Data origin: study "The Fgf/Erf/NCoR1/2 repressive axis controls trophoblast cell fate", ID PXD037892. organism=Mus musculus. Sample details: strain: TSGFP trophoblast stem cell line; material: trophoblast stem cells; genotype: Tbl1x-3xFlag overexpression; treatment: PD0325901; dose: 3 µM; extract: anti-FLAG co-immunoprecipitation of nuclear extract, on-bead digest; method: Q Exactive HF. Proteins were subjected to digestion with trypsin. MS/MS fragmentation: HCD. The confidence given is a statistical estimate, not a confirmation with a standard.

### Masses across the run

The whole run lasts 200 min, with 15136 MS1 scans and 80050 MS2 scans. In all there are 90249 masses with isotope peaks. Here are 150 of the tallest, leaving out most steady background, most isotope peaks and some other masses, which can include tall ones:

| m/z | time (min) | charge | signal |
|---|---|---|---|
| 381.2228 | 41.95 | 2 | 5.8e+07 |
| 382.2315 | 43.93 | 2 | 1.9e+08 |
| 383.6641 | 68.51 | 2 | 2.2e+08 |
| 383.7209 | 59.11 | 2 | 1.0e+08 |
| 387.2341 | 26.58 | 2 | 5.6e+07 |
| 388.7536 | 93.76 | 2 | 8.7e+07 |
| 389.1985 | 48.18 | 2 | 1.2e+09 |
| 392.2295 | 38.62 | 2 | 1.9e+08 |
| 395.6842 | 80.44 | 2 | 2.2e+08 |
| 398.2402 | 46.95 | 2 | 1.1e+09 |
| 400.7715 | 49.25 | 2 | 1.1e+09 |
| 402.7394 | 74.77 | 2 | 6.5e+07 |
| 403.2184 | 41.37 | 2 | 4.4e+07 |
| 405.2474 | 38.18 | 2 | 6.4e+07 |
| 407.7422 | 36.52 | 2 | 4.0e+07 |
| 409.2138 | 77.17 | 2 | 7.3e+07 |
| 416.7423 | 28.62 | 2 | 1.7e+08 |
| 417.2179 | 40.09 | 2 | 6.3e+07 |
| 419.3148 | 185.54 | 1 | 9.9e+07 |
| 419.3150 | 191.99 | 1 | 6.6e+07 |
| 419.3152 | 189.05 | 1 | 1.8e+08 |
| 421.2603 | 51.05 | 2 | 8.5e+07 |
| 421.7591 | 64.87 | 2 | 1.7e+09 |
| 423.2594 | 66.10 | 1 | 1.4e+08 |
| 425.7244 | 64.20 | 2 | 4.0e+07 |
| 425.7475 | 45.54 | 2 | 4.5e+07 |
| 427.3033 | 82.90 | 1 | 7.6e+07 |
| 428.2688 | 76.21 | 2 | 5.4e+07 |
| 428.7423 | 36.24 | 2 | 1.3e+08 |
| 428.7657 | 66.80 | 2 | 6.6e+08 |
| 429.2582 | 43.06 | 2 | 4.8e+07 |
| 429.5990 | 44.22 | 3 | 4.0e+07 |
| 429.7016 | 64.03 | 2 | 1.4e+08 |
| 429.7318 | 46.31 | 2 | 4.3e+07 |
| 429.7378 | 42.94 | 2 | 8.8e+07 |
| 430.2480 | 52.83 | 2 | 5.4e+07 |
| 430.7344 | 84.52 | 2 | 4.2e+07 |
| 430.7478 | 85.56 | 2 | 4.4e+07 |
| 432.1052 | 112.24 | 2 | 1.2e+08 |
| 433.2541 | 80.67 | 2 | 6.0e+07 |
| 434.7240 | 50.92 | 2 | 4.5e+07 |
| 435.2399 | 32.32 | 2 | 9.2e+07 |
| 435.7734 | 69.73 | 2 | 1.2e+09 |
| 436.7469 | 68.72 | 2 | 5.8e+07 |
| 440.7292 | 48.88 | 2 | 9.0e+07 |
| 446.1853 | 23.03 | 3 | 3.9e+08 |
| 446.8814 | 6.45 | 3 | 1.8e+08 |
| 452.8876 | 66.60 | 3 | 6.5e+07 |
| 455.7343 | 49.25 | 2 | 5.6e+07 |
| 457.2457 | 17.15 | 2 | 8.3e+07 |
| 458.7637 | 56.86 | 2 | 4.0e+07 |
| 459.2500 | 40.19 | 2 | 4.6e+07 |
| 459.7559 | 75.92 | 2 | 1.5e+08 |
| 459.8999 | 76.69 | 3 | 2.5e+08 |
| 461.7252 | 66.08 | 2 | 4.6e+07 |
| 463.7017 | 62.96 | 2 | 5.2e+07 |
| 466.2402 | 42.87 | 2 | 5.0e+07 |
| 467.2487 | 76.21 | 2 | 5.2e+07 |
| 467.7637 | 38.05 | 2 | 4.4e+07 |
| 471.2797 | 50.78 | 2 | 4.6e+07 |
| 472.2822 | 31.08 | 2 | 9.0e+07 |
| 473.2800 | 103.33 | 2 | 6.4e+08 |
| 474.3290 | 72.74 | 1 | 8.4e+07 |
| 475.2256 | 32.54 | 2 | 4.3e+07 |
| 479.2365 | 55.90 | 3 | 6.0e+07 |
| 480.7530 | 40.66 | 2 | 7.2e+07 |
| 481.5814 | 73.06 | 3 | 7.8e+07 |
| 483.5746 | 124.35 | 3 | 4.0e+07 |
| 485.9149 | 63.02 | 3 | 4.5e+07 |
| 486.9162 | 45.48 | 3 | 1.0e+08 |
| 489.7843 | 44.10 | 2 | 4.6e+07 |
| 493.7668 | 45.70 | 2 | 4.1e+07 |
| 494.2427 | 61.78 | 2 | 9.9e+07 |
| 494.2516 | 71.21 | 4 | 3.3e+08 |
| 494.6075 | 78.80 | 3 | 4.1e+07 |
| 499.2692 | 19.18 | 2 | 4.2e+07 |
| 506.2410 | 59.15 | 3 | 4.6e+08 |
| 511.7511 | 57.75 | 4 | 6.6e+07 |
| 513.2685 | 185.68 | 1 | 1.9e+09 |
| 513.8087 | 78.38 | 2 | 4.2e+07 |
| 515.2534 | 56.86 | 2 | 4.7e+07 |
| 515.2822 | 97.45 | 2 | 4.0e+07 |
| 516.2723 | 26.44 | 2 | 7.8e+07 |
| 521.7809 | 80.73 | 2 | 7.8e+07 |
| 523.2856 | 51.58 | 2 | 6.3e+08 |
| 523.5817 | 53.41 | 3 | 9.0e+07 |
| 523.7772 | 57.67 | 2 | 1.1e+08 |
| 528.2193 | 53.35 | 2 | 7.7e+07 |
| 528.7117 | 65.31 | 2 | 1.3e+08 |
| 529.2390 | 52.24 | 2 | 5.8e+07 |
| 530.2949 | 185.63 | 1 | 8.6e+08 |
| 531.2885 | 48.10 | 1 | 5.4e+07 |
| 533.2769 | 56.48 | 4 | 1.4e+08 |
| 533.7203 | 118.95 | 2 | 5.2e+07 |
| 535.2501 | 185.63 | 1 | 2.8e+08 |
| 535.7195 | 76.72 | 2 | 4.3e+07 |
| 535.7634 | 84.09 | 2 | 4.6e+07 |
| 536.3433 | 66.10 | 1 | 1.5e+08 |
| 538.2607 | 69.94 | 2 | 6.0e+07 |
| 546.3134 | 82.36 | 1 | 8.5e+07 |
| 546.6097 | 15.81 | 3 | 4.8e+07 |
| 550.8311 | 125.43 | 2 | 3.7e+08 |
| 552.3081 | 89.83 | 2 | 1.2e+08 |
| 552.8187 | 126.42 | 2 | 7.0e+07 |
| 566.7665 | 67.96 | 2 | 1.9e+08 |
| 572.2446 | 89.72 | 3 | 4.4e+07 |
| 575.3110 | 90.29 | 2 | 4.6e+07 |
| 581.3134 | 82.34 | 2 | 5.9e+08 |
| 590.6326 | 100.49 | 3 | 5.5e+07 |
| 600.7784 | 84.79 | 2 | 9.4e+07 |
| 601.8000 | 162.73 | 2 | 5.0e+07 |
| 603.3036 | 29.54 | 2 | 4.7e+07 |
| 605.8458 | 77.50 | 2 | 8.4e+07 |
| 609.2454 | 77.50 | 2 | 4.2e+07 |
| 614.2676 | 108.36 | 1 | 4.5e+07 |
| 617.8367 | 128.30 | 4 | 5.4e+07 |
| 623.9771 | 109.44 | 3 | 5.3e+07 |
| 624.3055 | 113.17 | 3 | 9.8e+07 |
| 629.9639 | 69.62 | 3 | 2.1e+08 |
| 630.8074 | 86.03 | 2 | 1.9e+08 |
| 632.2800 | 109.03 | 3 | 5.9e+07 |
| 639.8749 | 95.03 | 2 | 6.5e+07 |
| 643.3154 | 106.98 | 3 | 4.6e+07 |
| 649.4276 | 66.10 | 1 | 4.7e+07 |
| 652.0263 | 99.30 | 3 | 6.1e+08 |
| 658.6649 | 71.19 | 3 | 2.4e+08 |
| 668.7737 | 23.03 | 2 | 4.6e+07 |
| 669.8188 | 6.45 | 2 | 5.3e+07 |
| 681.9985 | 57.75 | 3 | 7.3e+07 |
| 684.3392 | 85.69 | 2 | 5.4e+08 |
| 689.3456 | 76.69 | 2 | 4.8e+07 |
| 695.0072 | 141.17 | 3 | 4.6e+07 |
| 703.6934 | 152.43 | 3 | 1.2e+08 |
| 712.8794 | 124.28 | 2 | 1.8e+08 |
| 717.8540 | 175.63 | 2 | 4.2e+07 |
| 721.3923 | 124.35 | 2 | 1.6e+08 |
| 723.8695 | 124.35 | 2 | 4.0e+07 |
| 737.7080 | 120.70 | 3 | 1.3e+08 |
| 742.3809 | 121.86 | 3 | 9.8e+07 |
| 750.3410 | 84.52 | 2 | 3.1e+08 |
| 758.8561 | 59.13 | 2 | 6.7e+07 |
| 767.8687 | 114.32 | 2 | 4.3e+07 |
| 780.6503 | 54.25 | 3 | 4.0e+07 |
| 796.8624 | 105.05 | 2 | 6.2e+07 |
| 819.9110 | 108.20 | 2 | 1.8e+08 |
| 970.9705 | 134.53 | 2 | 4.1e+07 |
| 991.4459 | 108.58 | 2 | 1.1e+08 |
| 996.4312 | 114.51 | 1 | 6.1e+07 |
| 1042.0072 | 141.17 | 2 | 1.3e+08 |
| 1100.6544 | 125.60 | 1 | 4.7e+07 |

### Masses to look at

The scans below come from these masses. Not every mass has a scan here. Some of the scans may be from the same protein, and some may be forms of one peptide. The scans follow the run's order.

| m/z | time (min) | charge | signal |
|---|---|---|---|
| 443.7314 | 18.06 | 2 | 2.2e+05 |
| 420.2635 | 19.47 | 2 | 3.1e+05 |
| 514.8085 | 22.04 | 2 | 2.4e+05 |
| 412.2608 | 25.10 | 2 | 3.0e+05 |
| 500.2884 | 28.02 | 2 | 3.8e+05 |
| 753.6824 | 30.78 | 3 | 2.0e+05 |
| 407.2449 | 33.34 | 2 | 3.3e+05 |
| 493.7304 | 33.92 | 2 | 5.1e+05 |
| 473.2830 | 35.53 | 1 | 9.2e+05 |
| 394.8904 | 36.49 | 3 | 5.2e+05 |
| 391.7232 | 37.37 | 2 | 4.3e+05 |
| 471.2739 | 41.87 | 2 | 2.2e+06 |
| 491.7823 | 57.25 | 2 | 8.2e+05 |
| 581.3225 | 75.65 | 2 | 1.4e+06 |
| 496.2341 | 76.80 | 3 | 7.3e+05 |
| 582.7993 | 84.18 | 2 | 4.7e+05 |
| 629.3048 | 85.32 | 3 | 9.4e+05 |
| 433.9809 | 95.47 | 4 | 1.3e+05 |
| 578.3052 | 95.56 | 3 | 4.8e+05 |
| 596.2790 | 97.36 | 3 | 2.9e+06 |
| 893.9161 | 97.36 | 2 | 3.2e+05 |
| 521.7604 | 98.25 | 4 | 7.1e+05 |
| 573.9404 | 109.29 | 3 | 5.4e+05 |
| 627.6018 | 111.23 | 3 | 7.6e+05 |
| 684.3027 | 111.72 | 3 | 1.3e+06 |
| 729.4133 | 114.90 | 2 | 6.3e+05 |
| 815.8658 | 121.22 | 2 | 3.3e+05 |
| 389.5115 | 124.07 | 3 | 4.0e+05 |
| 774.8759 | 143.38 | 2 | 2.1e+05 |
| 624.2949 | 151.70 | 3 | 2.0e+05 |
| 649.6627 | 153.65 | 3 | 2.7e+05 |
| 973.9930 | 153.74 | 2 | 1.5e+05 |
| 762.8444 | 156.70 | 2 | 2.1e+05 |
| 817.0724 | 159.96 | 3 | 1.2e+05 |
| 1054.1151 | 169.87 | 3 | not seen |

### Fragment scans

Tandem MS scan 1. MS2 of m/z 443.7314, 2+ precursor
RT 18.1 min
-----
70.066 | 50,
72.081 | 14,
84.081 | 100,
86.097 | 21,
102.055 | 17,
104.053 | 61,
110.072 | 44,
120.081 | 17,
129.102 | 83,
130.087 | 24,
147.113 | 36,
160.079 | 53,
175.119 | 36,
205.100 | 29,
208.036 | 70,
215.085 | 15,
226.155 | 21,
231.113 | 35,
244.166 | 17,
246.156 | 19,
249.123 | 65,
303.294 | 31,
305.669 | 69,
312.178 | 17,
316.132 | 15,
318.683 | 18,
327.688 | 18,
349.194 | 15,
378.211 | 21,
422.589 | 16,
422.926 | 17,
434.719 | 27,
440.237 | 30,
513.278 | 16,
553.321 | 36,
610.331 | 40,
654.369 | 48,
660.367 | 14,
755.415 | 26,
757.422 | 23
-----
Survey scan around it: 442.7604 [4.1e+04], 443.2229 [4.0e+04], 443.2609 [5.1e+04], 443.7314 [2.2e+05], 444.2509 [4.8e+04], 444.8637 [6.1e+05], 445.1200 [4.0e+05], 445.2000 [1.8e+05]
What each peak is: 86.097 = L/I immonium; 104.053 = M immonium; 110.072 = H immonium; 175.119 = y1; 205.100 = a2; 215.085 = b2-H2O; 312.178 = y2; 316.132 = b3-H2O; 318.683 = y5-H2O^2; 327.688 = y5^2; 378.211 = y6^2; 440.237 = y3; 553.321 = y4; 654.369 = y5; 755.415 = y6
Proposed peptide: MTTLQHR (confidence 99%)

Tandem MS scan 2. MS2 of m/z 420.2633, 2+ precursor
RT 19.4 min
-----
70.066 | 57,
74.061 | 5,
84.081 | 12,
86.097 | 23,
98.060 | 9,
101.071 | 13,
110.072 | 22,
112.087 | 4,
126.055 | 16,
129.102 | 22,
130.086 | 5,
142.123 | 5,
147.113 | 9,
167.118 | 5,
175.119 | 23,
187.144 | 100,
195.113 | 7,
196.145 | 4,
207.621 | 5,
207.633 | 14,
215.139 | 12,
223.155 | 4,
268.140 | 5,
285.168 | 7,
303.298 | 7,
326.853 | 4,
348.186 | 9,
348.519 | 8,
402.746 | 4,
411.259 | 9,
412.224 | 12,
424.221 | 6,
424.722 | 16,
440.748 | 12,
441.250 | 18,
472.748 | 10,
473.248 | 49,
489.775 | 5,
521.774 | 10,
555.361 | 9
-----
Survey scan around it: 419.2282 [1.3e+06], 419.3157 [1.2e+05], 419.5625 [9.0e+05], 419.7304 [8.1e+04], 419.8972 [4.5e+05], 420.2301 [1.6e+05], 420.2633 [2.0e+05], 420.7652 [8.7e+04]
What each peak is: no ion series assigned
Proposed peptide: not identified

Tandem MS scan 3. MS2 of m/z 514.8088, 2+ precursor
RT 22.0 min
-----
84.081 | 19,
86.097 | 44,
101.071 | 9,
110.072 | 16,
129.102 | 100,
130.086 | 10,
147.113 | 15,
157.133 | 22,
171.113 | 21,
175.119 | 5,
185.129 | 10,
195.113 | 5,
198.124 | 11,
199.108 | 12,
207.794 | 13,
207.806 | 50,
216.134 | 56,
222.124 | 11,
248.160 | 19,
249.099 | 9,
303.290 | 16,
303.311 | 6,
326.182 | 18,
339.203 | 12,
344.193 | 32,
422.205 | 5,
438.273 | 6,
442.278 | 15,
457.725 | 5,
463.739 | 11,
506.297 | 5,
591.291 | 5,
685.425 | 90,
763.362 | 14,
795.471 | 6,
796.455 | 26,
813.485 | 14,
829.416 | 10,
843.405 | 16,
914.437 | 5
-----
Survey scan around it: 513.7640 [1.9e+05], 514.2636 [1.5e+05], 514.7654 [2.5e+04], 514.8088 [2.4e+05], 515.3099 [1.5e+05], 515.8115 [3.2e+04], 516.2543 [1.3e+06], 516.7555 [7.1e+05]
What each peak is: 84.081 = K-NH3 immonium; 86.097 = L/I immonium; 101.071 = Q immonium; 129.102 = y1-H2O; 130.086 = y1-NH3; 147.113 = y1; 198.124 = b2-H2O; 199.108 = b2-NH3; 216.134 = b2; 248.160 = y2; 326.182 = b3-H2O; 339.203 = QPL internal; 344.193 = b3; 438.273 = PLQV internal; 506.297 = precursor-NH3^2; 685.425 = y6; 795.471 = y7-H2O; 796.455 = y7-NH3; 813.485 = y7
Proposed peptide: SKQPLQVTK (confidence 99%)

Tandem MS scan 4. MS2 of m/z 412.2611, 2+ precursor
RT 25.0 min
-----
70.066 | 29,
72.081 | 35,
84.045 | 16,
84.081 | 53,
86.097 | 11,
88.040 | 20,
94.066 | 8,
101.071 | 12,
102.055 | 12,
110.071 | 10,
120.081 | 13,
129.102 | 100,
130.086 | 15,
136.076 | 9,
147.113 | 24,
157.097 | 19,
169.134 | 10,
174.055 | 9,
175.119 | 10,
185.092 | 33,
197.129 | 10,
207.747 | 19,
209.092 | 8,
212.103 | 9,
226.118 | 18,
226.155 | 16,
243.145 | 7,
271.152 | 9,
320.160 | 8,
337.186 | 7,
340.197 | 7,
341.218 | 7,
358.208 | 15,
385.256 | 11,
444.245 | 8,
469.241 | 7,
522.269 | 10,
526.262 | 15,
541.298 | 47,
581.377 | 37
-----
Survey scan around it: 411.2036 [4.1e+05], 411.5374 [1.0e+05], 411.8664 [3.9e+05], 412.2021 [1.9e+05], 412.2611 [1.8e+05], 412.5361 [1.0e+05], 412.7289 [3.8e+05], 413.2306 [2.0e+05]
What each peak is: 70.066 = P immonium; 72.081 = V immonium; 84.081 = K-NH3 immonium; 86.097 = L/I immonium; 175.119 = y1; 226.118 = b2-NH3; 243.145 = b2; 340.197 = b3; 385.256 = y3; 581.377 = y5
Proposed peptide: KNPVPLR (confidence 90%)

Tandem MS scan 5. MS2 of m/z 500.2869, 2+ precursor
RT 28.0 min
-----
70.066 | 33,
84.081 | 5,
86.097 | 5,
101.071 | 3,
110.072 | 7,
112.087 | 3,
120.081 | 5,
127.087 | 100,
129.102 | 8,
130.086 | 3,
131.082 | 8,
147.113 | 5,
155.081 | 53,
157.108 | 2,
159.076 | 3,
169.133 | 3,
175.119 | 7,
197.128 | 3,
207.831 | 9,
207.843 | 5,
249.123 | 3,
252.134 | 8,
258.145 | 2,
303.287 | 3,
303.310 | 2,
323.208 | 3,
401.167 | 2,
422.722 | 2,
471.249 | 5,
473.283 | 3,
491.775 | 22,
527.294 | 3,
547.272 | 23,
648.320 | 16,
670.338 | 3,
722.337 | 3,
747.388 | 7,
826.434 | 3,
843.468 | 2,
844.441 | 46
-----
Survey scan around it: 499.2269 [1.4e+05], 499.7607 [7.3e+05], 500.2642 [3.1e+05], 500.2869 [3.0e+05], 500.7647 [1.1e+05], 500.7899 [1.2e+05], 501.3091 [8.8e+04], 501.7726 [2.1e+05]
What each peak is: 86.097 = L/I immonium; 101.071 = Q immonium; 112.087 = R-NH3 immonium; 157.108 = y1-H2O; 175.119 = y1; 473.283 = y4; 491.775 = precursor-NH3^2; 527.294 = b4; 826.434 = y7-NH3; 843.468 = y7
Proposed peptide: RLQELNAR (confidence 50%)
Likely also present: GPPVTPSSEK, 2+, precursor 499.76. Ions: 147.113 = y1; 155.081 = b2; 252.134 = b3; 547.272 = y5; 648.320 = y6; 747.388 = y7; 844.441 = y8

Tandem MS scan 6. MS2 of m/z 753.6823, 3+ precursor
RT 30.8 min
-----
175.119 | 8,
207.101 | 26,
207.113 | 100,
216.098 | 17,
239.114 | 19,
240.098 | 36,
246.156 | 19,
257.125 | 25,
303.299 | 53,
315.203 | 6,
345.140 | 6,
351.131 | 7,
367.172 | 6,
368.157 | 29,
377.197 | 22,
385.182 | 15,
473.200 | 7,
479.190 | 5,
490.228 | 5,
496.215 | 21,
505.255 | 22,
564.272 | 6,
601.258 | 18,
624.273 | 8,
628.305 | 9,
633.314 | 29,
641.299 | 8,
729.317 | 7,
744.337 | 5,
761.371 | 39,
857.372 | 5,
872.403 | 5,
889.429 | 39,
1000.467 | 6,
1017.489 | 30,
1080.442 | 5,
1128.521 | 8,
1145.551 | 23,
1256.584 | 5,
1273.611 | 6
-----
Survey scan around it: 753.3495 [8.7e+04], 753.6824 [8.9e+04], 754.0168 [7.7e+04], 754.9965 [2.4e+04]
What each peak is: no ion series assigned
Proposed peptide: unknown

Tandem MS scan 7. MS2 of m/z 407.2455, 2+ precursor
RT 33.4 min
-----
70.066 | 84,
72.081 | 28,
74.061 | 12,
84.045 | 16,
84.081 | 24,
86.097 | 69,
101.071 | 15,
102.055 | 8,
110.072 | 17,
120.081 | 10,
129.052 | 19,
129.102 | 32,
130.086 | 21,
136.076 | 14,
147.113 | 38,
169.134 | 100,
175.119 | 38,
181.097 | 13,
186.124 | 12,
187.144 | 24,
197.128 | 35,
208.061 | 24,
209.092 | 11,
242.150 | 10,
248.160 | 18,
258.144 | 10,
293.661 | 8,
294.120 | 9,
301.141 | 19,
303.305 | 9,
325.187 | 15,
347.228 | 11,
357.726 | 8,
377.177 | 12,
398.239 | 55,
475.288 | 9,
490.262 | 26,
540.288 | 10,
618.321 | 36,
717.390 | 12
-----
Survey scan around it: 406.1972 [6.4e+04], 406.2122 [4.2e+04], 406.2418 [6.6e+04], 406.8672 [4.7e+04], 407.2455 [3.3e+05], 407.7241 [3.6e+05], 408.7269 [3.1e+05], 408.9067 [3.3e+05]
What each peak is: 70.066 = P immonium; 72.081 = V immonium; 74.061 = T immonium; 84.045 = Q-NH3 immonium; 84.081 = K-NH3 immonium; 86.097 = L/I immonium; 101.071 = a1; 129.102 = y1-H2O; 130.086 = y1-NH3; 147.113 = y1; 209.092 = b2-NH3; 248.160 = y2; 347.228 = y3; 398.239 = precursor-H2O^2; 475.288 = y4
Proposed peptide: QPLQVTK (confidence 95%)

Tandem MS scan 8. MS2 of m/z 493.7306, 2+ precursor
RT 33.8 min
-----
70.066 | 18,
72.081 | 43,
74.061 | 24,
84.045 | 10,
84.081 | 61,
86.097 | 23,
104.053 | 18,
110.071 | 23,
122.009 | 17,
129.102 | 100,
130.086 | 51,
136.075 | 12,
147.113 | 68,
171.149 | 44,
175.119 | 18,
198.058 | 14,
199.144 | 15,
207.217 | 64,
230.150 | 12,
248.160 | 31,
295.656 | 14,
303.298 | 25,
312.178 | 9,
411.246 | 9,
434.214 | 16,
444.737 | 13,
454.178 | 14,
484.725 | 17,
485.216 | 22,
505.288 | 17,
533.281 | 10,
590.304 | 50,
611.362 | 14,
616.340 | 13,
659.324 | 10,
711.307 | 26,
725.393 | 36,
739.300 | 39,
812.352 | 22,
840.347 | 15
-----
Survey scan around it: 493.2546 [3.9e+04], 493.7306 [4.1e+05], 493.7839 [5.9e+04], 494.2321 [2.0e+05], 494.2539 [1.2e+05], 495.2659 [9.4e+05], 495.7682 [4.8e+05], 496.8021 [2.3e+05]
What each peak is: 72.081 = V immonium; 74.061 = T immonium; 84.081 = K-NH3 immonium; 129.102 = y1-H2O; 130.086 = y1-NH3; 136.075 = Y immonium; 147.113 = y1; 230.150 = y2-H2O; 248.160 = y2; 295.656 = b5^2; 434.214 = b3; 454.178 = y4; 484.725 = precursor-H2O^2; 485.216 = precursor-NH3^2; 505.288 = a4; 533.281 = b4; 590.304 = b5; 711.307 = a6; 739.300 = b6; 812.352 = a7; 840.347 = b7
Proposed peptide: RYNVGC(+45.99)TK (confidence 99%)

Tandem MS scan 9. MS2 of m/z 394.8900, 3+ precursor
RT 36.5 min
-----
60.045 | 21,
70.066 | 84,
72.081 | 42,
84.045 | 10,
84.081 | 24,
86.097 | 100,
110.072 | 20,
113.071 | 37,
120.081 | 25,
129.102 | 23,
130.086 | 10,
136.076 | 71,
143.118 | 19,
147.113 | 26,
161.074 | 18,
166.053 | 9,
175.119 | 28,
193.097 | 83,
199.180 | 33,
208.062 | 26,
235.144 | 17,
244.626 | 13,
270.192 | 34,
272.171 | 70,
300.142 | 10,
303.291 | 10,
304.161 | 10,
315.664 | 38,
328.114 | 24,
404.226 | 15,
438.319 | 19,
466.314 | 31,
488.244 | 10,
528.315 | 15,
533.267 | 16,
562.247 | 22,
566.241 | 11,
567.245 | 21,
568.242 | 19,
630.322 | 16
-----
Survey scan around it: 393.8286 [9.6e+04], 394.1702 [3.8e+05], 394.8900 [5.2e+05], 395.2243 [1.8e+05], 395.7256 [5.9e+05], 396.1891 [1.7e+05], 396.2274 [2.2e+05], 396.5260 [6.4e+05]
What each peak is: 60.045 = S immonium; 70.066 = P immonium; 72.081 = V immonium; 84.045 = E-H2O immonium; 86.097 = L/I immonium; 175.119 = y1; 270.192 = b2; 315.664 = y5^2; 404.226 = y3; 438.319 = a4; 466.314 = b4; 533.267 = y4; 630.322 = y5
Proposed peptide: RIPVSPEQTR (confidence 99%)

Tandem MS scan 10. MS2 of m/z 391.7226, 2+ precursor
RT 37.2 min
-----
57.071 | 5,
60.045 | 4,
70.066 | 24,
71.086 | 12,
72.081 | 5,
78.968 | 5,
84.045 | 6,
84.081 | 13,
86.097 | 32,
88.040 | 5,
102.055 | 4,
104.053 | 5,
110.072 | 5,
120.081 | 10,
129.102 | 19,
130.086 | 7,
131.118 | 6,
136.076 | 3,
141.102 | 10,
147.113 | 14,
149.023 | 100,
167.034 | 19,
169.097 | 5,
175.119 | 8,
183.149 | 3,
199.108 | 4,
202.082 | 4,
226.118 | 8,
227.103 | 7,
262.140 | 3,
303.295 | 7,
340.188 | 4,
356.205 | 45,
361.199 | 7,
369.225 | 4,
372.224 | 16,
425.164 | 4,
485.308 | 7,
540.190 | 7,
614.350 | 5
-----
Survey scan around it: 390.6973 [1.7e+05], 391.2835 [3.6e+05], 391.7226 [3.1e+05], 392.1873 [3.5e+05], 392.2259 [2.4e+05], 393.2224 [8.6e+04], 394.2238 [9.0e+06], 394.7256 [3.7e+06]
What each peak is: 70.066 = P immonium; 84.045 = E-H2O immonium; 84.081 = K-NH3 immonium; 86.097 = L/I immonium; 102.055 = E immonium; 129.102 = y1-H2O; 130.086 = y1-NH3; 141.102 = a2; 147.113 = y1; 169.097 = b2; 340.188 = PEL internal; 356.205 = y6^2; 372.224 = y3; 485.308 = y4; 614.350 = y5
Proposed peptide: APELPQK (confidence 99%)

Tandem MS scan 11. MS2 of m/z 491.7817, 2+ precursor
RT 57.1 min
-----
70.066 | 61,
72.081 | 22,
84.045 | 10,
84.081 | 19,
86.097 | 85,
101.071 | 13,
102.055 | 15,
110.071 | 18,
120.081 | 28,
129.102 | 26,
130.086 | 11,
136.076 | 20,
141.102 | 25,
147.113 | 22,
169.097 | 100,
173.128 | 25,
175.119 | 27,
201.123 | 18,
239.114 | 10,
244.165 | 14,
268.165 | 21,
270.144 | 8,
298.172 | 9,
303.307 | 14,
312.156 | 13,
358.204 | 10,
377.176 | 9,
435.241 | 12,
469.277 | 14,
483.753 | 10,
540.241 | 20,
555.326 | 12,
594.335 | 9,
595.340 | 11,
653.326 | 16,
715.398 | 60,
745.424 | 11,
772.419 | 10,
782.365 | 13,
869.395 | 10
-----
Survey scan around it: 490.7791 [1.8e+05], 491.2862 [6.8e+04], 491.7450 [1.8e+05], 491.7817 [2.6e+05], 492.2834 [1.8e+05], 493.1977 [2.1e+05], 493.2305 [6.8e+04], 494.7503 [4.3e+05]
What each peak is: 70.066 = P immonium; 72.081 = V immonium; 84.045 = E-H2O immonium; 84.081 = K-NH3 immonium; 86.097 = L/I immonium; 102.055 = E immonium; 129.102 = y1-H2O; 130.086 = y1-NH3; 141.102 = a2; 147.113 = y1; 169.097 = b2; 268.165 = b3; 358.204 = y7^2; 715.398 = y7
Proposed peptide: PAVPETAGIK (confidence 40%)

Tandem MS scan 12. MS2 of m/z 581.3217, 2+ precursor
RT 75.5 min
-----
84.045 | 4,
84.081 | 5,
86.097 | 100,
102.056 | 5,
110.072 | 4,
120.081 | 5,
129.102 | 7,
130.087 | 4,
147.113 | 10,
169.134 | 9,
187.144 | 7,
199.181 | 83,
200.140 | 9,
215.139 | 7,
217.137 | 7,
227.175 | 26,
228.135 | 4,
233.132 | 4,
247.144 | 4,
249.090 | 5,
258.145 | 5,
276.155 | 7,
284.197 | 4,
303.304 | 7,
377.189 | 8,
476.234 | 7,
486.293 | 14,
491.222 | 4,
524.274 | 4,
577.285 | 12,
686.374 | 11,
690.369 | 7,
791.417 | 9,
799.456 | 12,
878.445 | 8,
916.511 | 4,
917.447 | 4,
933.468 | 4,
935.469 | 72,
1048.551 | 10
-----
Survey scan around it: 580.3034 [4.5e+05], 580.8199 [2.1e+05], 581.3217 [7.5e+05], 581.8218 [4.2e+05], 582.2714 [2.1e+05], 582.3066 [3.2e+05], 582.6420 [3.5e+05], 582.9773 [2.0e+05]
What each peak is: 84.045 = E-H2O immonium; 84.081 = K-NH3 immonium; 86.097 = L/I immonium; 102.056 = E immonium; 129.102 = y1-H2O; 130.087 = y1-NH3; 147.113 = y1; 187.144 = TL-CO internal; 199.181 = a2; 215.139 = TL internal; 227.175 = b2; 258.145 = y2-H2O; 276.155 = y2; 284.197 = b3; 476.234 = y4; 577.285 = y5; 690.369 = y6; 791.417 = y7; 878.445 = y8; 935.469 = y9; 1048.551 = y10
Proposed peptide: LLGSTLTAEEK (confidence 99%)

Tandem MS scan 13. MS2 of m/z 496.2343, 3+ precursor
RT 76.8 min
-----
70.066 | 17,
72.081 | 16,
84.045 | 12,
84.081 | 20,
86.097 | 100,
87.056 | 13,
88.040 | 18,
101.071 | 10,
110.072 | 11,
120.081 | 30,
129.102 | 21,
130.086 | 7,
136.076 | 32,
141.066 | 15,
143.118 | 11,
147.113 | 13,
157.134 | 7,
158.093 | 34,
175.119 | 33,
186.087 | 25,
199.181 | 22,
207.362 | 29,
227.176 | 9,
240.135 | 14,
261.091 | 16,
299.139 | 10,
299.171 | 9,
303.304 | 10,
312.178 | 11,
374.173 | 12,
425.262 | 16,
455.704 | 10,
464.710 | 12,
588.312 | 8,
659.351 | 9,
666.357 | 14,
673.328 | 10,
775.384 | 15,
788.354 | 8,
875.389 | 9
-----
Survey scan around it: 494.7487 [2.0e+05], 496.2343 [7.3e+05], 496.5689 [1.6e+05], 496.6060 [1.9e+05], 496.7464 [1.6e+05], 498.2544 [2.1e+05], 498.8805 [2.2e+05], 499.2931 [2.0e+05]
What each peak is: 72.081 = V immonium; 84.045 = Q-NH3 immonium; 86.097 = L/I immonium; 87.056 = a1; 88.040 = D immonium; 101.071 = Q immonium; 110.072 = H immonium; 158.093 = a2; 175.119 = y1; 186.087 = b2; 299.171 = b3; 312.178 = y2; 425.262 = y3; 673.328 = y5; 788.354 = y6; 875.389 = y7
Proposed peptide: NALANQSDC(+45.99)VLHR (confidence 99%)

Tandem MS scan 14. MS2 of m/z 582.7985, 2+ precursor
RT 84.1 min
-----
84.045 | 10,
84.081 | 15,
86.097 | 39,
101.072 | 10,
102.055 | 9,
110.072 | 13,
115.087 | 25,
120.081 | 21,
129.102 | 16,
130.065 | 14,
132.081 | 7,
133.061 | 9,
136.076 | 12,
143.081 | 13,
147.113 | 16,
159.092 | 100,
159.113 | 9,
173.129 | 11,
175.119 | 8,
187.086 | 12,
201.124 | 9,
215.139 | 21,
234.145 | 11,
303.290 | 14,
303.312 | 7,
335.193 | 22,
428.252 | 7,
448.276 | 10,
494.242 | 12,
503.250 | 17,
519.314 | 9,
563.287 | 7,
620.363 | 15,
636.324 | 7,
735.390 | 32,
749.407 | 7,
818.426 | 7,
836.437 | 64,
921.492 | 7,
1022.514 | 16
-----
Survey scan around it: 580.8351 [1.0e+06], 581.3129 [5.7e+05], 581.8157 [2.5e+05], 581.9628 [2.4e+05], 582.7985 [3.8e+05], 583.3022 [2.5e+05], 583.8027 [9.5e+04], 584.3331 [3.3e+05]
What each peak is: 84.081 = K-NH3 immonium; 86.097 = L/I immonium; 115.087 = a2; 129.102 = y1-H2O; 143.081 = b2; 147.113 = y1; 159.092 = W immonium; 215.139 = LT internal; 234.145 = y2; 335.193 = y3; 448.276 = y4; 503.250 = y9-NH3^2; 519.314 = y5; 620.363 = y6; 735.390 = y7; 818.426 = y8-H2O; 836.437 = y8; 1022.514 = y9
Proposed peptide: AAWTDTALTSK (confidence 99%)

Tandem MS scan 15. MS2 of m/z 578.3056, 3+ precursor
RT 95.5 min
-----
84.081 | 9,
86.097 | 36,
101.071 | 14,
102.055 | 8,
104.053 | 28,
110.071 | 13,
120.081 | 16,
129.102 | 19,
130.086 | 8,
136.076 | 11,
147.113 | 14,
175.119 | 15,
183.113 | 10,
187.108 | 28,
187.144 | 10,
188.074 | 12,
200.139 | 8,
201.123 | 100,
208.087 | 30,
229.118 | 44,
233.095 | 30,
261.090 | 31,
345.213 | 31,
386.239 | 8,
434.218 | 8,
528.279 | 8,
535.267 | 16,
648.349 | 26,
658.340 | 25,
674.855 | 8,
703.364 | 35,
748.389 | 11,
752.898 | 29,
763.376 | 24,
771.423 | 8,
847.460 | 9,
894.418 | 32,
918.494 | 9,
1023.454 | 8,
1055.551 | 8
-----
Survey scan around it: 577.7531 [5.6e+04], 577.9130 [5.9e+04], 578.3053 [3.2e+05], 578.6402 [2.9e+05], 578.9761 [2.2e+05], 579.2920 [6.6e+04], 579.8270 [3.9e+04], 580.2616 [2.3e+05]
What each peak is: 84.081 = K-NH3 immonium; 86.097 = L/I immonium; 102.055 = E immonium; 110.071 = H immonium; 120.081 = F immonium; 129.102 = y1-H2O; 130.086 = y1-NH3; 147.113 = y1; 201.123 = a2; 229.118 = b2; 345.213 = y3; 528.279 = y9^2; 658.340 = y6; 674.855 = y12^2; 703.364 = y13^2; 752.898 = y14^2; 771.423 = y7; 918.494 = y8; 1055.551 = y9
Proposed peptide: DLVGVGHHFLPSEPTK (confidence 99%)
Likely also present: MEMDLTMQR, 2+, precursor 577.75. Ions: 175.119 = y1; 261.090 = b2; 434.218 = y3; 535.267 = y4; 648.349 = y5; 763.376 = y6; 894.418 = y7; 1023.454 = y8

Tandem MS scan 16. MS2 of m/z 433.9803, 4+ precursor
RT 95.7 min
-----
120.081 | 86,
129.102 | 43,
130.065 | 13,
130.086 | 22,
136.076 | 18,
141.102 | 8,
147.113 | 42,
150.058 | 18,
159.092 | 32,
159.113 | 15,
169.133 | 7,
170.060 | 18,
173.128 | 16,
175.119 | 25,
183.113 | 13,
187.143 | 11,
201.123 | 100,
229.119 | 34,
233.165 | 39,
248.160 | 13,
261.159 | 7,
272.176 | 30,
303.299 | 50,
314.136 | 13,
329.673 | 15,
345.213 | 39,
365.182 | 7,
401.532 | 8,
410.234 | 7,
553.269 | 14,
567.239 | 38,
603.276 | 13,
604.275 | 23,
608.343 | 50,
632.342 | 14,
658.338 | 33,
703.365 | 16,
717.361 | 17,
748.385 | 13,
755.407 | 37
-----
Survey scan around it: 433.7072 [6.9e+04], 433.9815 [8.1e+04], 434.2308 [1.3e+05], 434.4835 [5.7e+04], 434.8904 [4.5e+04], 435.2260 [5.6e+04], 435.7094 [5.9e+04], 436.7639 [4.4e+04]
Same neutral mass as scan 15, in a different charge state and at about the same time. The peaks in common include that scan's b2, y1, y3, y6 and y13^2.
What each peak is: 120.081 = F immonium; 129.102 = y1-H2O; 130.086 = y1-NH3; 147.113 = y1; 201.123 = a2; 229.119 = b2; 248.160 = y2; 314.136 = PSE internal; 329.673 = y6^2; 345.213 = y3; 658.338 = y6; 703.365 = y13^2
Proposed peptide: DLVGVGHHFLPSEPTK (confidence 90%)

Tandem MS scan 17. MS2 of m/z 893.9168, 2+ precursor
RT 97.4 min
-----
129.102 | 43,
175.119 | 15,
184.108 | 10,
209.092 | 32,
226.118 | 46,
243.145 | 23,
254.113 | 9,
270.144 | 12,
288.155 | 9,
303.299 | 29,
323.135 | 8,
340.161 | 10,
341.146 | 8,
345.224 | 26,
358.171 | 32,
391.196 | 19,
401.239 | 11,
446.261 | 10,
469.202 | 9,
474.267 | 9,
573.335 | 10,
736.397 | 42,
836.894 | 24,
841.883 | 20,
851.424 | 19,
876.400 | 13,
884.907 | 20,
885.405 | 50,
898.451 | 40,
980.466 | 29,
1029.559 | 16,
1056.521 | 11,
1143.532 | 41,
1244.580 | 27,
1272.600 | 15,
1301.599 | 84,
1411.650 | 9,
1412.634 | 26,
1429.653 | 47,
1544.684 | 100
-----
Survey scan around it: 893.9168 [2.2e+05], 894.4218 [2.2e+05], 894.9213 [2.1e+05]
What each peak is: 175.119 = y1; 226.118 = b2-NH3; 243.145 = b2; 340.161 = b3-H2O; 341.146 = b3-NH3; 345.224 = y3; 358.171 = b3; 469.202 = b4-NH3; 474.267 = y4; 573.335 = y5; 736.397 = y6; 836.894 = y14^2; 851.424 = y7; 884.907 = precursor-H2O^2; 885.405 = precursor-NH3^2; 980.466 = y8; 1143.532 = y9; 1244.580 = y10; 1301.599 = y11; 1411.650 = y12-H2O; 1412.634 = y12-NH3; 1429.653 = y12; 1544.684 = y13
Proposed peptide: NKDQGTYEDYVEGLR (confidence 99%)

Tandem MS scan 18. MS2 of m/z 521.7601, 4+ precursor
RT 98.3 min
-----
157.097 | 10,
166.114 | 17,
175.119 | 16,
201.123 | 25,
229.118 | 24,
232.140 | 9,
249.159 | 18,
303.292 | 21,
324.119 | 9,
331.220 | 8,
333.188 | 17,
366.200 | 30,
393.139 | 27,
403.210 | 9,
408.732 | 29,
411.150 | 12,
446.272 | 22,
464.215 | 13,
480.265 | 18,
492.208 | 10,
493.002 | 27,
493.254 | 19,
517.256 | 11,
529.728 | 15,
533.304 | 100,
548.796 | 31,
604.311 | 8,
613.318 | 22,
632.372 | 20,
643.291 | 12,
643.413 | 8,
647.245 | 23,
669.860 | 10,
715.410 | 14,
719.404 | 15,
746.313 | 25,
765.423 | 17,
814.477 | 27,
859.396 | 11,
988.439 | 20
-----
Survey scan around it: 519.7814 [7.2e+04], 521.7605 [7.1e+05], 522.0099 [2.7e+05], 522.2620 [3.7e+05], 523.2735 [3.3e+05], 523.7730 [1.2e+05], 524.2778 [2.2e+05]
What each peak is: 166.114 = y2^2; 175.119 = y1; 331.220 = y2; 366.200 = y9^3; 480.265 = y8^2; 493.002 = y16^4; 493.254 = y16^4 13C; 517.256 = precursor-H2O^4; 548.796 = y9^2; 604.311 = y10-H2O^2; 613.318 = y10^2; 647.245 = b5; 669.860 = y11^2; 746.313 = b6; 859.396 = b7; 988.439 = b8
Proposed peptide: DMRDEVLEHELTVADRR (confidence 90%)

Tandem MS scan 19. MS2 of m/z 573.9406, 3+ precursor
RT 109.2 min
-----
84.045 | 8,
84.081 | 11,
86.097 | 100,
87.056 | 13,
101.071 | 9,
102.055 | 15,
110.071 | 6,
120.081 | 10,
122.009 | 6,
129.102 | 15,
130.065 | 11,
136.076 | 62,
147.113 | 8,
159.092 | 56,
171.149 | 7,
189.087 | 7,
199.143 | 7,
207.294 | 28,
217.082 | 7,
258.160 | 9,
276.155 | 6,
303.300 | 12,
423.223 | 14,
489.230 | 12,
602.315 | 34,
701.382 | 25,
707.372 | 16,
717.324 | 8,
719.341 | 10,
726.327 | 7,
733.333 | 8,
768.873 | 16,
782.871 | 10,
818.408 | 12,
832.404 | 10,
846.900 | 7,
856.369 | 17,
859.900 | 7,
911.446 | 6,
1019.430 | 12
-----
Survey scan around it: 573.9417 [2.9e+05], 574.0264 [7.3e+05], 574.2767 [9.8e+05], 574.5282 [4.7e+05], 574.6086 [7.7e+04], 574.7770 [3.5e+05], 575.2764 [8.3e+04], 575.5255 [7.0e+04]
What each peak is: 84.045 = E-H2O immonium; 84.081 = K-NH3 immonium; 86.097 = L/I immonium; 101.071 = Q immonium; 102.055 = E immonium; 120.081 = F immonium; 129.102 = y1-H2O; 136.076 = Y immonium; 147.113 = y1; 276.155 = y2; 423.223 = y3; 489.230 = b5; 602.315 = b6; 701.382 = b7; 707.372 = y6; 856.369 = y7; 1019.430 = y8
Proposed peptide: KSSGEIVYC(+45.99)GQVFEK (confidence 99%)

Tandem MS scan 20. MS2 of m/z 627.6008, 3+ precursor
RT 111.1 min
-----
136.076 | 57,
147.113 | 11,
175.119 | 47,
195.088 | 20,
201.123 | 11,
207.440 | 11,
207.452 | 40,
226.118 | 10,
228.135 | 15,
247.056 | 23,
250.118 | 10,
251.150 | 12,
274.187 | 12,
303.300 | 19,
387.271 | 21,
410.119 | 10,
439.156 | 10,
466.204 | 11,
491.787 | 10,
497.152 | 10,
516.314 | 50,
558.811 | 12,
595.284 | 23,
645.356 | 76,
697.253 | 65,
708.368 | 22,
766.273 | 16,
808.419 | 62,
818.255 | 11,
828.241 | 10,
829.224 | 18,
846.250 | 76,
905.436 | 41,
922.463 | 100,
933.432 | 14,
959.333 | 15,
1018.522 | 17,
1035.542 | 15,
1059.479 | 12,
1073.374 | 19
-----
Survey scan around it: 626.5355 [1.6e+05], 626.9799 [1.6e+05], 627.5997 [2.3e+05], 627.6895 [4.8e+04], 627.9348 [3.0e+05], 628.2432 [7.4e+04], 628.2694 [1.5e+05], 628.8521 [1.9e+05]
What each peak is: 136.076 = Y immonium; 175.119 = y1; 195.088 = b2; 228.135 = IN internal; 274.187 = y2; 387.271 = y3; 439.156 = b4; 516.314 = y4; 645.356 = y5; 697.253 = b7; 808.419 = y6; 818.255 = a8; 828.241 = b8-H2O; 829.224 = b8-NH3; 846.250 = b8; 905.436 = y7-NH3; 922.463 = y7; 959.333 = b9; 1018.522 = y8-NH3; 1035.542 = y8; 1073.374 = b10
Proposed peptide: GHEDSNGC(+45.99)INYEELVR (confidence 99%)

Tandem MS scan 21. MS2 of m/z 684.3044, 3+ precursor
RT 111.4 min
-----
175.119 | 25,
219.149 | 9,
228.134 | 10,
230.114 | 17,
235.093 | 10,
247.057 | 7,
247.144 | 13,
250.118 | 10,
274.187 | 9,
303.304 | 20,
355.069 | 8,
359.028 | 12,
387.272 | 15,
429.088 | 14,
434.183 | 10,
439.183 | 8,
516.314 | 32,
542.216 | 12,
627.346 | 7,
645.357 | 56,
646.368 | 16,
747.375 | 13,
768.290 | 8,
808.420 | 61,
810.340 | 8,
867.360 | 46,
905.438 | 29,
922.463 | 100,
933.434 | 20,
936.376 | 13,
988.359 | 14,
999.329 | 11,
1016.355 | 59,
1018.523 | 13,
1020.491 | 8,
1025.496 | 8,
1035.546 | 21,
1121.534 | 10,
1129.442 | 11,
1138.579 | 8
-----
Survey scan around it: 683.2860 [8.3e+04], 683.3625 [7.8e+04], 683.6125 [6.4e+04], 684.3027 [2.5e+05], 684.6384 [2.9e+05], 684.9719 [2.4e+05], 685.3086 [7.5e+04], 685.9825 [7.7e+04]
Compared with scan 20, this peptide measures about 170.11 Da heavier. Shared peaks include scan 20's y1, y2, y3, y4, y5, y6, y7 and y8. Moved by the same mass: scan 20's b7 to 867.360 (b9 here), b8 to 1016.355 (b10 here), b9 to 1129.442 (b11 here).
What each peak is: 175.119 = y1; 228.134 = b3; 274.187 = y2; 387.272 = y3; 434.183 = b9^2; 516.314 = y4; 627.346 = y5-H2O; 645.357 = y5; 808.420 = y6; 810.340 = b8; 867.360 = b9; 905.438 = y7-NH3; 922.463 = y7; 988.359 = a10; 999.329 = b10-NH3; 1016.355 = b10; 1018.523 = y8-NH3; 1035.546 = y8; 1129.442 = b11
Proposed peptide: VAGHEDSNGC(+45.99)INYEELVR (confidence 99%)

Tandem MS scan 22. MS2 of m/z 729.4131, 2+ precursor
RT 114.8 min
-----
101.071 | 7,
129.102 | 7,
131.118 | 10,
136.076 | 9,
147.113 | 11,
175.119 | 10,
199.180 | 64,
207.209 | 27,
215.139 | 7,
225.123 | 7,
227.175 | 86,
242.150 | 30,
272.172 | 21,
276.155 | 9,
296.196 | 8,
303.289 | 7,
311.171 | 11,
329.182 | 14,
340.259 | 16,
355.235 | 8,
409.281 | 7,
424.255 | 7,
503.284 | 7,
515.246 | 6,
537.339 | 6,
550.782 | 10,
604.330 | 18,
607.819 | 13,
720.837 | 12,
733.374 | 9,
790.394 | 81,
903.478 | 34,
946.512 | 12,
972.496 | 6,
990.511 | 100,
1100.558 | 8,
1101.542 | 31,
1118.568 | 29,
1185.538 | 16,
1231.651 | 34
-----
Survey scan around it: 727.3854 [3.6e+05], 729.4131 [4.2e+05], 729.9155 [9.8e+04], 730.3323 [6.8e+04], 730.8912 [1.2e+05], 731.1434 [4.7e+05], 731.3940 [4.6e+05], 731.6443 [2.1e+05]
What each peak is: 101.071 = Q immonium; 129.102 = y1-H2O; 147.113 = y1; 199.180 = a2; 227.175 = b2; 242.150 = LQ internal; 276.155 = y2; 311.171 = LQS-H2O internal; 329.182 = LQS internal; 340.259 = b3; 355.235 = LLQ internal; 503.284 = y4; 537.339 = b5-H2O; 550.782 = y10-H2O^2; 604.330 = y5; 607.819 = y11-NH3^2; 733.374 = y6; 790.394 = y7; 903.478 = y8; 972.496 = y9-H2O; 990.511 = y9; 1100.558 = y10-H2O; 1101.542 = y10-NH3; 1118.568 = y10; 1231.651 = y11
Proposed peptide: LLLQSIGETNIEK (confidence 99%)

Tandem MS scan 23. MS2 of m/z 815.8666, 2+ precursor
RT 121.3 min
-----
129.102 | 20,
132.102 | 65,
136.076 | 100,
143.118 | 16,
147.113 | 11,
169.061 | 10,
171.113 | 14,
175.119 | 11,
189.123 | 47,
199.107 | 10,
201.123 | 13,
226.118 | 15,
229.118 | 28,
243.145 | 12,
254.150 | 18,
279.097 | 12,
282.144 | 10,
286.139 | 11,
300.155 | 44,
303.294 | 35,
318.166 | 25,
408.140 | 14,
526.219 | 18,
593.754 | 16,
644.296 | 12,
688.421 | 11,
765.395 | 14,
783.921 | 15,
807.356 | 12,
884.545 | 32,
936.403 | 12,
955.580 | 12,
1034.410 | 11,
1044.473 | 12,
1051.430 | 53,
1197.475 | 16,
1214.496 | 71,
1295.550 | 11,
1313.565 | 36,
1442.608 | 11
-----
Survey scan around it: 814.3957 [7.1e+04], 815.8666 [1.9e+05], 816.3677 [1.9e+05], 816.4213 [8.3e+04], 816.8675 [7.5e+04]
Relative to scan 17, the neutral mass is about 156.10 Da lighter. Recurring here: scan 17's b2. Shifted by that mass: scan 17's y3 to 189.123 (y2 here), y4 to 318.166 (y3 here).
What each peak is: 132.102 = y1; 136.076 = Y immonium; 171.113 = y2-H2O; 189.123 = y2; 201.123 = VE-CO internal; 226.118 = b2-NH3; 229.118 = VE internal; 243.145 = b2; 279.097 = DY internal; 286.139 = VEG internal; 300.155 = y3-H2O; 318.166 = y3; 408.140 = YED internal; 526.219 = b9^2; 644.296 = b6; 807.356 = b7; 936.403 = b8; 1034.410 = b9-NH3; 1051.430 = b9; 1197.475 = b10-NH3; 1214.496 = b10; 1295.550 = b11-H2O; 1313.565 = b11; 1442.608 = b12
Proposed peptide: NKDQGTYEDYVEGL (confidence 99%)

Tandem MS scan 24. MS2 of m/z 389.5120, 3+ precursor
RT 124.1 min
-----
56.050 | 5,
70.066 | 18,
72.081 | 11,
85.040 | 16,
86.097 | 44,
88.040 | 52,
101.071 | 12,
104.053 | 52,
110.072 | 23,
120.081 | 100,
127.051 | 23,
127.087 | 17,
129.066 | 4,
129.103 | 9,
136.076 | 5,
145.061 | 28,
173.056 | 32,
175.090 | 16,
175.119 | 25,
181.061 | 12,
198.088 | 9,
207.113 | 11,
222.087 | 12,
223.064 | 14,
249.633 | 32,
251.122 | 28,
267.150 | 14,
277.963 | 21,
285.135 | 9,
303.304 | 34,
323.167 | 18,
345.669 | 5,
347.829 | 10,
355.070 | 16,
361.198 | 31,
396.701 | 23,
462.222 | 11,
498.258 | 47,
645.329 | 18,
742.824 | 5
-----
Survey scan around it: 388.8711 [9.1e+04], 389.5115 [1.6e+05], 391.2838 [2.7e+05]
What each peak is: 88.040 = a1; 101.071 = GA-CO internal; 104.053 = M immonium; 110.072 = H immonium; 120.081 = F immonium; 129.066 = GA internal; 145.061 = a2; 173.056 = b2; 175.119 = y1; 249.633 = y3^2; 285.135 = FH internal; 323.167 = y4^2; 361.198 = y2; 396.701 = y5^2; 462.222 = y6^2; 498.258 = y3; 645.329 = y4
Proposed peptide: DGAMFFHWR (confidence 99%)

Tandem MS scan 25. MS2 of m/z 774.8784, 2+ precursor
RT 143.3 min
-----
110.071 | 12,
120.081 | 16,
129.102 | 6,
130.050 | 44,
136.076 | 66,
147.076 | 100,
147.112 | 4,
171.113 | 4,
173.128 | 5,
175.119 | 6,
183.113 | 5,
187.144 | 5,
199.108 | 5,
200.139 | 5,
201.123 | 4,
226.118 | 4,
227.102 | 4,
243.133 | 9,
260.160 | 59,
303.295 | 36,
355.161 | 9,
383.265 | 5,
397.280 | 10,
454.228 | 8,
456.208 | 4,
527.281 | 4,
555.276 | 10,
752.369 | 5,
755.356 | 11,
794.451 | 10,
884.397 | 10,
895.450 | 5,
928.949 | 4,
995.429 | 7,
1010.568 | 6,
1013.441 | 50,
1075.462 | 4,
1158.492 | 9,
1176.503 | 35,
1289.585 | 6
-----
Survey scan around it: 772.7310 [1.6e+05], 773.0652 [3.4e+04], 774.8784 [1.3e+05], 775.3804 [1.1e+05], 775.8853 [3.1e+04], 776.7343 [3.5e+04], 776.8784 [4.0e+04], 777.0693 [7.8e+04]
What each peak is: 130.050 = y1-NH3; 136.076 = Y immonium; 147.076 = y1; 171.113 = a2; 199.108 = b2; 227.102 = PE internal; 243.133 = y2-NH3; 260.160 = y2; 355.161 = PEQ internal; 454.228 = PEQV internal; 456.208 = b4; 527.281 = a5; 555.276 = b5; 755.356 = b7; 884.397 = b8; 995.429 = b9-H2O; 1013.441 = b9; 1158.492 = b10-H2O; 1176.503 = b10; 1289.585 = b11
Proposed peptide: TPEQVAEEEYLLQ (confidence 99%)

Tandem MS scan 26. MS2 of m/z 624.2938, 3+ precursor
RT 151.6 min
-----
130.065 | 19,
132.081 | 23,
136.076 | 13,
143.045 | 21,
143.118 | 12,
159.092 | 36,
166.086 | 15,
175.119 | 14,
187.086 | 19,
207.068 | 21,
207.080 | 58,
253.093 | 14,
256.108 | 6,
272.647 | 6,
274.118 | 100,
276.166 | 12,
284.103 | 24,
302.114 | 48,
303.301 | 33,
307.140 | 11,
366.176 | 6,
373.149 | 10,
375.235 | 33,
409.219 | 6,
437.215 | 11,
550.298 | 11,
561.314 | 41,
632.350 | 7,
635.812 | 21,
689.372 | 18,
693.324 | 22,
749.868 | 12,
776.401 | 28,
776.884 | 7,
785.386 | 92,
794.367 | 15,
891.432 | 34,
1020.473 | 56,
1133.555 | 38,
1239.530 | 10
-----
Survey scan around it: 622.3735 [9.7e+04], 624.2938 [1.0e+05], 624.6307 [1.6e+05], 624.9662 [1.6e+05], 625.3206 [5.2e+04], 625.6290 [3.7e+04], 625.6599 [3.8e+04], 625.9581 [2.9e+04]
What each peak is: 159.092 = W immonium; 175.119 = y1; 253.093 = DH internal; 272.647 = y4-NH3^2; 274.118 = a2; 276.166 = y2; 284.103 = b2-H2O; 302.114 = b2; 366.176 = LDH internal; 373.149 = b3; 375.235 = y3; 437.215 = y8-H2O^2; 561.314 = y4; 632.350 = y5; 635.812 = y11^2; 689.372 = y6; 693.324 = y12^2; 749.868 = y13^2; 776.401 = y7; 785.386 = y14^2; 891.432 = y8; 1020.473 = y9; 1133.555 = y10; 1239.530 = b11
Proposed peptide: DWALDHLEDSGAWVTR (confidence 99%)

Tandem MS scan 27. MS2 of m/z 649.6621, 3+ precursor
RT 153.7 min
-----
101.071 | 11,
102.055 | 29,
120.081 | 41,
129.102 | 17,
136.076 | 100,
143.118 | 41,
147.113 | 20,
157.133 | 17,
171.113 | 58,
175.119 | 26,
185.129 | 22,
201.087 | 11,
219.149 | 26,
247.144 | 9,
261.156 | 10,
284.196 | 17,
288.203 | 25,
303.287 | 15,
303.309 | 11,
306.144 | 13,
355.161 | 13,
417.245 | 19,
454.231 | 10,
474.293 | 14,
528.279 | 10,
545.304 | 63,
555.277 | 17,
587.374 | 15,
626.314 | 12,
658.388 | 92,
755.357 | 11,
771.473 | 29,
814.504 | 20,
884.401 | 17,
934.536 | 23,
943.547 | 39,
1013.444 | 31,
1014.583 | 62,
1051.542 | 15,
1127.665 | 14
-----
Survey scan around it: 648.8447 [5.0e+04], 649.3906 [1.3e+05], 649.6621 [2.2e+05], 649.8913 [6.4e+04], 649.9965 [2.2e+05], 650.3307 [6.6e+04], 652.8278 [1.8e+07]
Relative to scan 25, this peptide measures about 398.22 Da heavier. The peaks in common include that scan's b5, b7, b8 and b9. Shifted by that mass: that scan's y1 to 545.304 (y4 here), y2 to 658.388 (y5 here).
What each peak is: 101.071 = Q immonium; 102.055 = E immonium; 136.076 = Y immonium; 171.113 = a2; 175.119 = y1; 201.087 = AE internal; 288.203 = y2; 355.161 = PEQ internal; 417.245 = y3; 454.231 = PEQV internal; 528.279 = y4-NH3; 545.304 = y4; 555.277 = b5; 626.314 = b6; 658.388 = y5; 755.357 = b7; 771.473 = y6; 884.401 = b8; 934.536 = y7; 1013.444 = b9
Proposed peptide: TPEQVAEEEYLLQELR (confidence 99%)
Likely also present: VAIAENLLDVIK, 2+, precursor 649.39. Ions: 147.113 = y1; 284.196 = b3; 474.293 = y4; 587.374 = y5; 814.504 = y7; 943.547 = y8; 1014.583 = y9; 1127.665 = y10

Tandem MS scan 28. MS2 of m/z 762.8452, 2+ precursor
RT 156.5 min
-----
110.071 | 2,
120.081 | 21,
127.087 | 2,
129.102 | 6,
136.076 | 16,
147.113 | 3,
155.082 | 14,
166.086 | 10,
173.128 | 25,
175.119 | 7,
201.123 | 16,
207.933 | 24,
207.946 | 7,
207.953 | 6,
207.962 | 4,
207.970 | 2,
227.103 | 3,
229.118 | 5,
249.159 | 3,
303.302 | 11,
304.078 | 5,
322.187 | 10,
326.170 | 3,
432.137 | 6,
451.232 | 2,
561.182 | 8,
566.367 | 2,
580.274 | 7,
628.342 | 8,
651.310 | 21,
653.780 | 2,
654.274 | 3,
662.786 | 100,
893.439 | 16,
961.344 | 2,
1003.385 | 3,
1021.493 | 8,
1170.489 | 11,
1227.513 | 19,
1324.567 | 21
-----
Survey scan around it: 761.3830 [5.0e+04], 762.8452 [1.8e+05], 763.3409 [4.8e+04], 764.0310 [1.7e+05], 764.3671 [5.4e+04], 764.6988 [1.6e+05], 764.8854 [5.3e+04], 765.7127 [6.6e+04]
What each peak is: 120.081 = F immonium; 127.087 = PG-CO internal; 155.082 = PG internal; 173.128 = a2; 175.119 = y1; 201.123 = b2; 304.078 = PGC(+45.99) internal; 322.187 = y2; 432.137 = PGC(+45.99)Q internal; 451.232 = y3; 561.182 = PGC(+45.99)QE internal; 580.274 = y4; 651.310 = y5; 653.780 = y11-H2O^2; 654.274 = y11-NH3^2; 662.786 = y11^2; 893.439 = y7; 1021.493 = y8; 1170.489 = y9; 1227.513 = y10; 1324.567 = y11
Proposed peptide: SLPGC(+45.99)QEIAEEFR (confidence 99%)

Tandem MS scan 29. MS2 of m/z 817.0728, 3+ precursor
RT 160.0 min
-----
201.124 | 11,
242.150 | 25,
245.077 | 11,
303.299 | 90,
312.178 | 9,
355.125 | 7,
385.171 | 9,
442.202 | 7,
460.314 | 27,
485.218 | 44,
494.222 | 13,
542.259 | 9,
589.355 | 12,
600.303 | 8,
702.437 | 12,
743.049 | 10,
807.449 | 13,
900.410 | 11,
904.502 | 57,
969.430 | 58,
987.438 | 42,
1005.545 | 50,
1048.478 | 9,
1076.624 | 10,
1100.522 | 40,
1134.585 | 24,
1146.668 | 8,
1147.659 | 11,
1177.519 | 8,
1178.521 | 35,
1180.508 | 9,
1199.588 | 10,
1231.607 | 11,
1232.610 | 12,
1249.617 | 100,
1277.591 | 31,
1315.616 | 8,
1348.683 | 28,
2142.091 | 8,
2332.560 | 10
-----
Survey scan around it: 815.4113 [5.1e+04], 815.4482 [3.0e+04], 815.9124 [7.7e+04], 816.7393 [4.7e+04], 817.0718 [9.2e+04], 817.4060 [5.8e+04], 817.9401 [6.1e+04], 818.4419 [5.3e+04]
What each peak is: 201.124 = SL internal; 245.077 = DE internal; 385.171 = PASE internal; 460.314 = y4; 485.218 = b10-H2O^2; 494.222 = b10^2; 589.355 = y5; 600.303 = b12^2; 702.437 = y6; 900.410 = b9; 904.502 = y8; 969.430 = b10-H2O; 987.438 = b10; 1005.545 = y9; 1100.522 = b11; 1134.585 = y10; 1199.588 = b12; 1231.607 = y11-H2O; 1232.610 = y11-H2O 13C; 1249.617 = y11; 1348.683 = y12
Proposed peptide: DSGQKPASESLVDETSDIESLLK at M+1 (confidence 90%)

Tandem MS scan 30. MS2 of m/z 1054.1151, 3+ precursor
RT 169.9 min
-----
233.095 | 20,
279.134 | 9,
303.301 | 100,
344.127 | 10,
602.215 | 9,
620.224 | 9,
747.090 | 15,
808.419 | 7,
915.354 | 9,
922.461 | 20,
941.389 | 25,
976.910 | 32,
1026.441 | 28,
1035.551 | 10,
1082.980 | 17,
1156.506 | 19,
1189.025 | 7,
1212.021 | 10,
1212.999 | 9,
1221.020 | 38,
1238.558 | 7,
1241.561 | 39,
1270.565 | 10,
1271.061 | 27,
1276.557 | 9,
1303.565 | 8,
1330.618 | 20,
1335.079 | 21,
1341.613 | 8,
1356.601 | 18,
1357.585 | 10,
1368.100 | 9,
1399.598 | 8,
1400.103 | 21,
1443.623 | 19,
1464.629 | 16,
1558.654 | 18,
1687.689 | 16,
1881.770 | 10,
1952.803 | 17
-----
What each peak is: 233.095 = b2; 344.127 = b3-H2O; 602.215 = b5-H2O; 620.224 = b5; 808.419 = y6; 922.461 = y7; 1035.551 = y8; 1271.061 = y22^2; 1368.100 = y24-CH4SO^2; 1400.103 = y24^2; 1464.629 = y25^2
Proposed peptide: MTEEEVEM(+15.99)LVAGHEDSNGC(+47.98)INYEELVR (confidence 35%)

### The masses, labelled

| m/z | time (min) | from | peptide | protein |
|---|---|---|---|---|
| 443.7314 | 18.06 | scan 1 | MTTLQHR | Actr8 |
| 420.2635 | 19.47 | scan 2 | unassigned | - |
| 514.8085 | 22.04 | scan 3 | SKQPLQVTK | Mcrs1 |
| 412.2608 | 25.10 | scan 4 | KNPVPLR | Prdm2 |
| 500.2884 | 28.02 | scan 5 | RLQELNAR (only a guess) | Actr5, if the peptide is right |
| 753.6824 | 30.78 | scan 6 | unassigned | - |
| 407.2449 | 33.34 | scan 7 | QPLQVTK | Mcrs1 |
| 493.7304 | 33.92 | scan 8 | RYNVGC(+45.99)TK | Phc2 |
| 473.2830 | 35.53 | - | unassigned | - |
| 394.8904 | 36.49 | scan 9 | RIPVSPEQTR | Actr8 |
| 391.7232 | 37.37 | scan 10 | APELPQK | a variant or close relative of Xrcc1 |
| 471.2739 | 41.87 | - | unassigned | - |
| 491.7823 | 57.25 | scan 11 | PAVPETAGIK (only a guess) | Dmap1, if the peptide is right |
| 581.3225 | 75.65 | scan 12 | LLGSTLTAEEK | Actr5 |
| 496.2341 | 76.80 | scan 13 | NALANQSDC(+45.99)VLHR | Anapc7 |
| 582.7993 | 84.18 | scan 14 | AAWTDTALTSK | Prdm2 |
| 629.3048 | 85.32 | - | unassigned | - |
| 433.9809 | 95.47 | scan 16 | DLVGVGHHFLPSEPTK | Phc2 |
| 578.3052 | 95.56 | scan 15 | DLVGVGHHFLPSEPTK | Phc2 |
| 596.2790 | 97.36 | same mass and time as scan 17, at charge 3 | NKDQGTYEDYVEGLR | Myl6 |
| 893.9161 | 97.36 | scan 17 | NKDQGTYEDYVEGLR | Myl6 |
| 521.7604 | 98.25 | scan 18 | DMRDEVLEHELTVADRR | Mcrs1 |
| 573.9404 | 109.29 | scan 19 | KSSGEIVYC(+45.99)GQVFEK | Rpl18a |
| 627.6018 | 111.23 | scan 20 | GHEDSNGC(+45.99)INYEELVR | a variant or close relative of Myl6 |
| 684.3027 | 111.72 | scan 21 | VAGHEDSNGC(+45.99)INYEELVR | a variant or close relative of Myl6 |
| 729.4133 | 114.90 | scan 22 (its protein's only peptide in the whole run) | LLLQSIGETNIEK | Zcchc10 (rests on one peptide) |
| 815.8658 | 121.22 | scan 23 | NKDQGTYEDYVEGL | Myl6 |
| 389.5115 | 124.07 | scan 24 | DGAMFFHWR | Dmap1 |
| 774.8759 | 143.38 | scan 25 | TPEQVAEEEYLLQ | Dmap1 |
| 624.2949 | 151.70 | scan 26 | DWALDHLEDSGAWVTR | Actr5 |
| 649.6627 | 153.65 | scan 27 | TPEQVAEEEYLLQELR | Dmap1 |
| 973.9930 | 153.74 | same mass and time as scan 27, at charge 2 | TPEQVAEEEYLLQELR | Dmap1 |
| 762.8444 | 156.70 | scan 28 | SLPGC(+45.99)QEIAEEFR | Phc2 |
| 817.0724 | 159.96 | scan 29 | DSGQKPASESLVDETSDIESLLK at M+1 | Bms1 |
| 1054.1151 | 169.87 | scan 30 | MTEEEVEM(+15.99)LVAGHEDSNGC(+47.98)INYEELVR (only a guess) | a variant or close relative of Myl6, if the peptide is right |

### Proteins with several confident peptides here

- Scans 1 and 9: 2 peptides of Actin-related protein 8 (Actr8, Q8R2S9). These scans cover residues 128-137 and 405-411 of its 624 residues.
- Scans 3, 7 and 18: 3 peptides of Microspherule protein 1 (Mcrs1, Q99L90). These scans cover residues 122-130 and 295-311 of its 462 residues.
- Scans 4 and 14: 2 peptides of PR domain zinc finger protein 2 (Prdm2, A2A7B5). These scans cover residues 757-767 and 1359-1365 of its 1709 residues.
- Scans 8, 15, 16 and 28: 3 peptides of Polyhomeotic-like protein 2 (Phc2, Q9QWH1). These scans cover residues 660-667, 770-785 and 797-809 of its 850 residues.
- Scans 12 and 26: 2 peptides of Actin-related protein 5 (Actr5, Q80US4). These scans cover residues 284-294 and 540-555 of its 605 residues. Scan 5 may belong here too.
- Scans 17, 20, 21 and 23: 4 peptides of Myosin light polypeptide 6 (Myl6, Q60605) or of its close relatives. Scan 30 may belong here too.
- Scans 24, 25 and 27: 3 peptides of DNA methyltransferase 1-associated protein 1 (Dmap1, Q9JI44). These scans cover residues 107-115 and 237-252 of its 468 residues. Scan 11 may belong here too.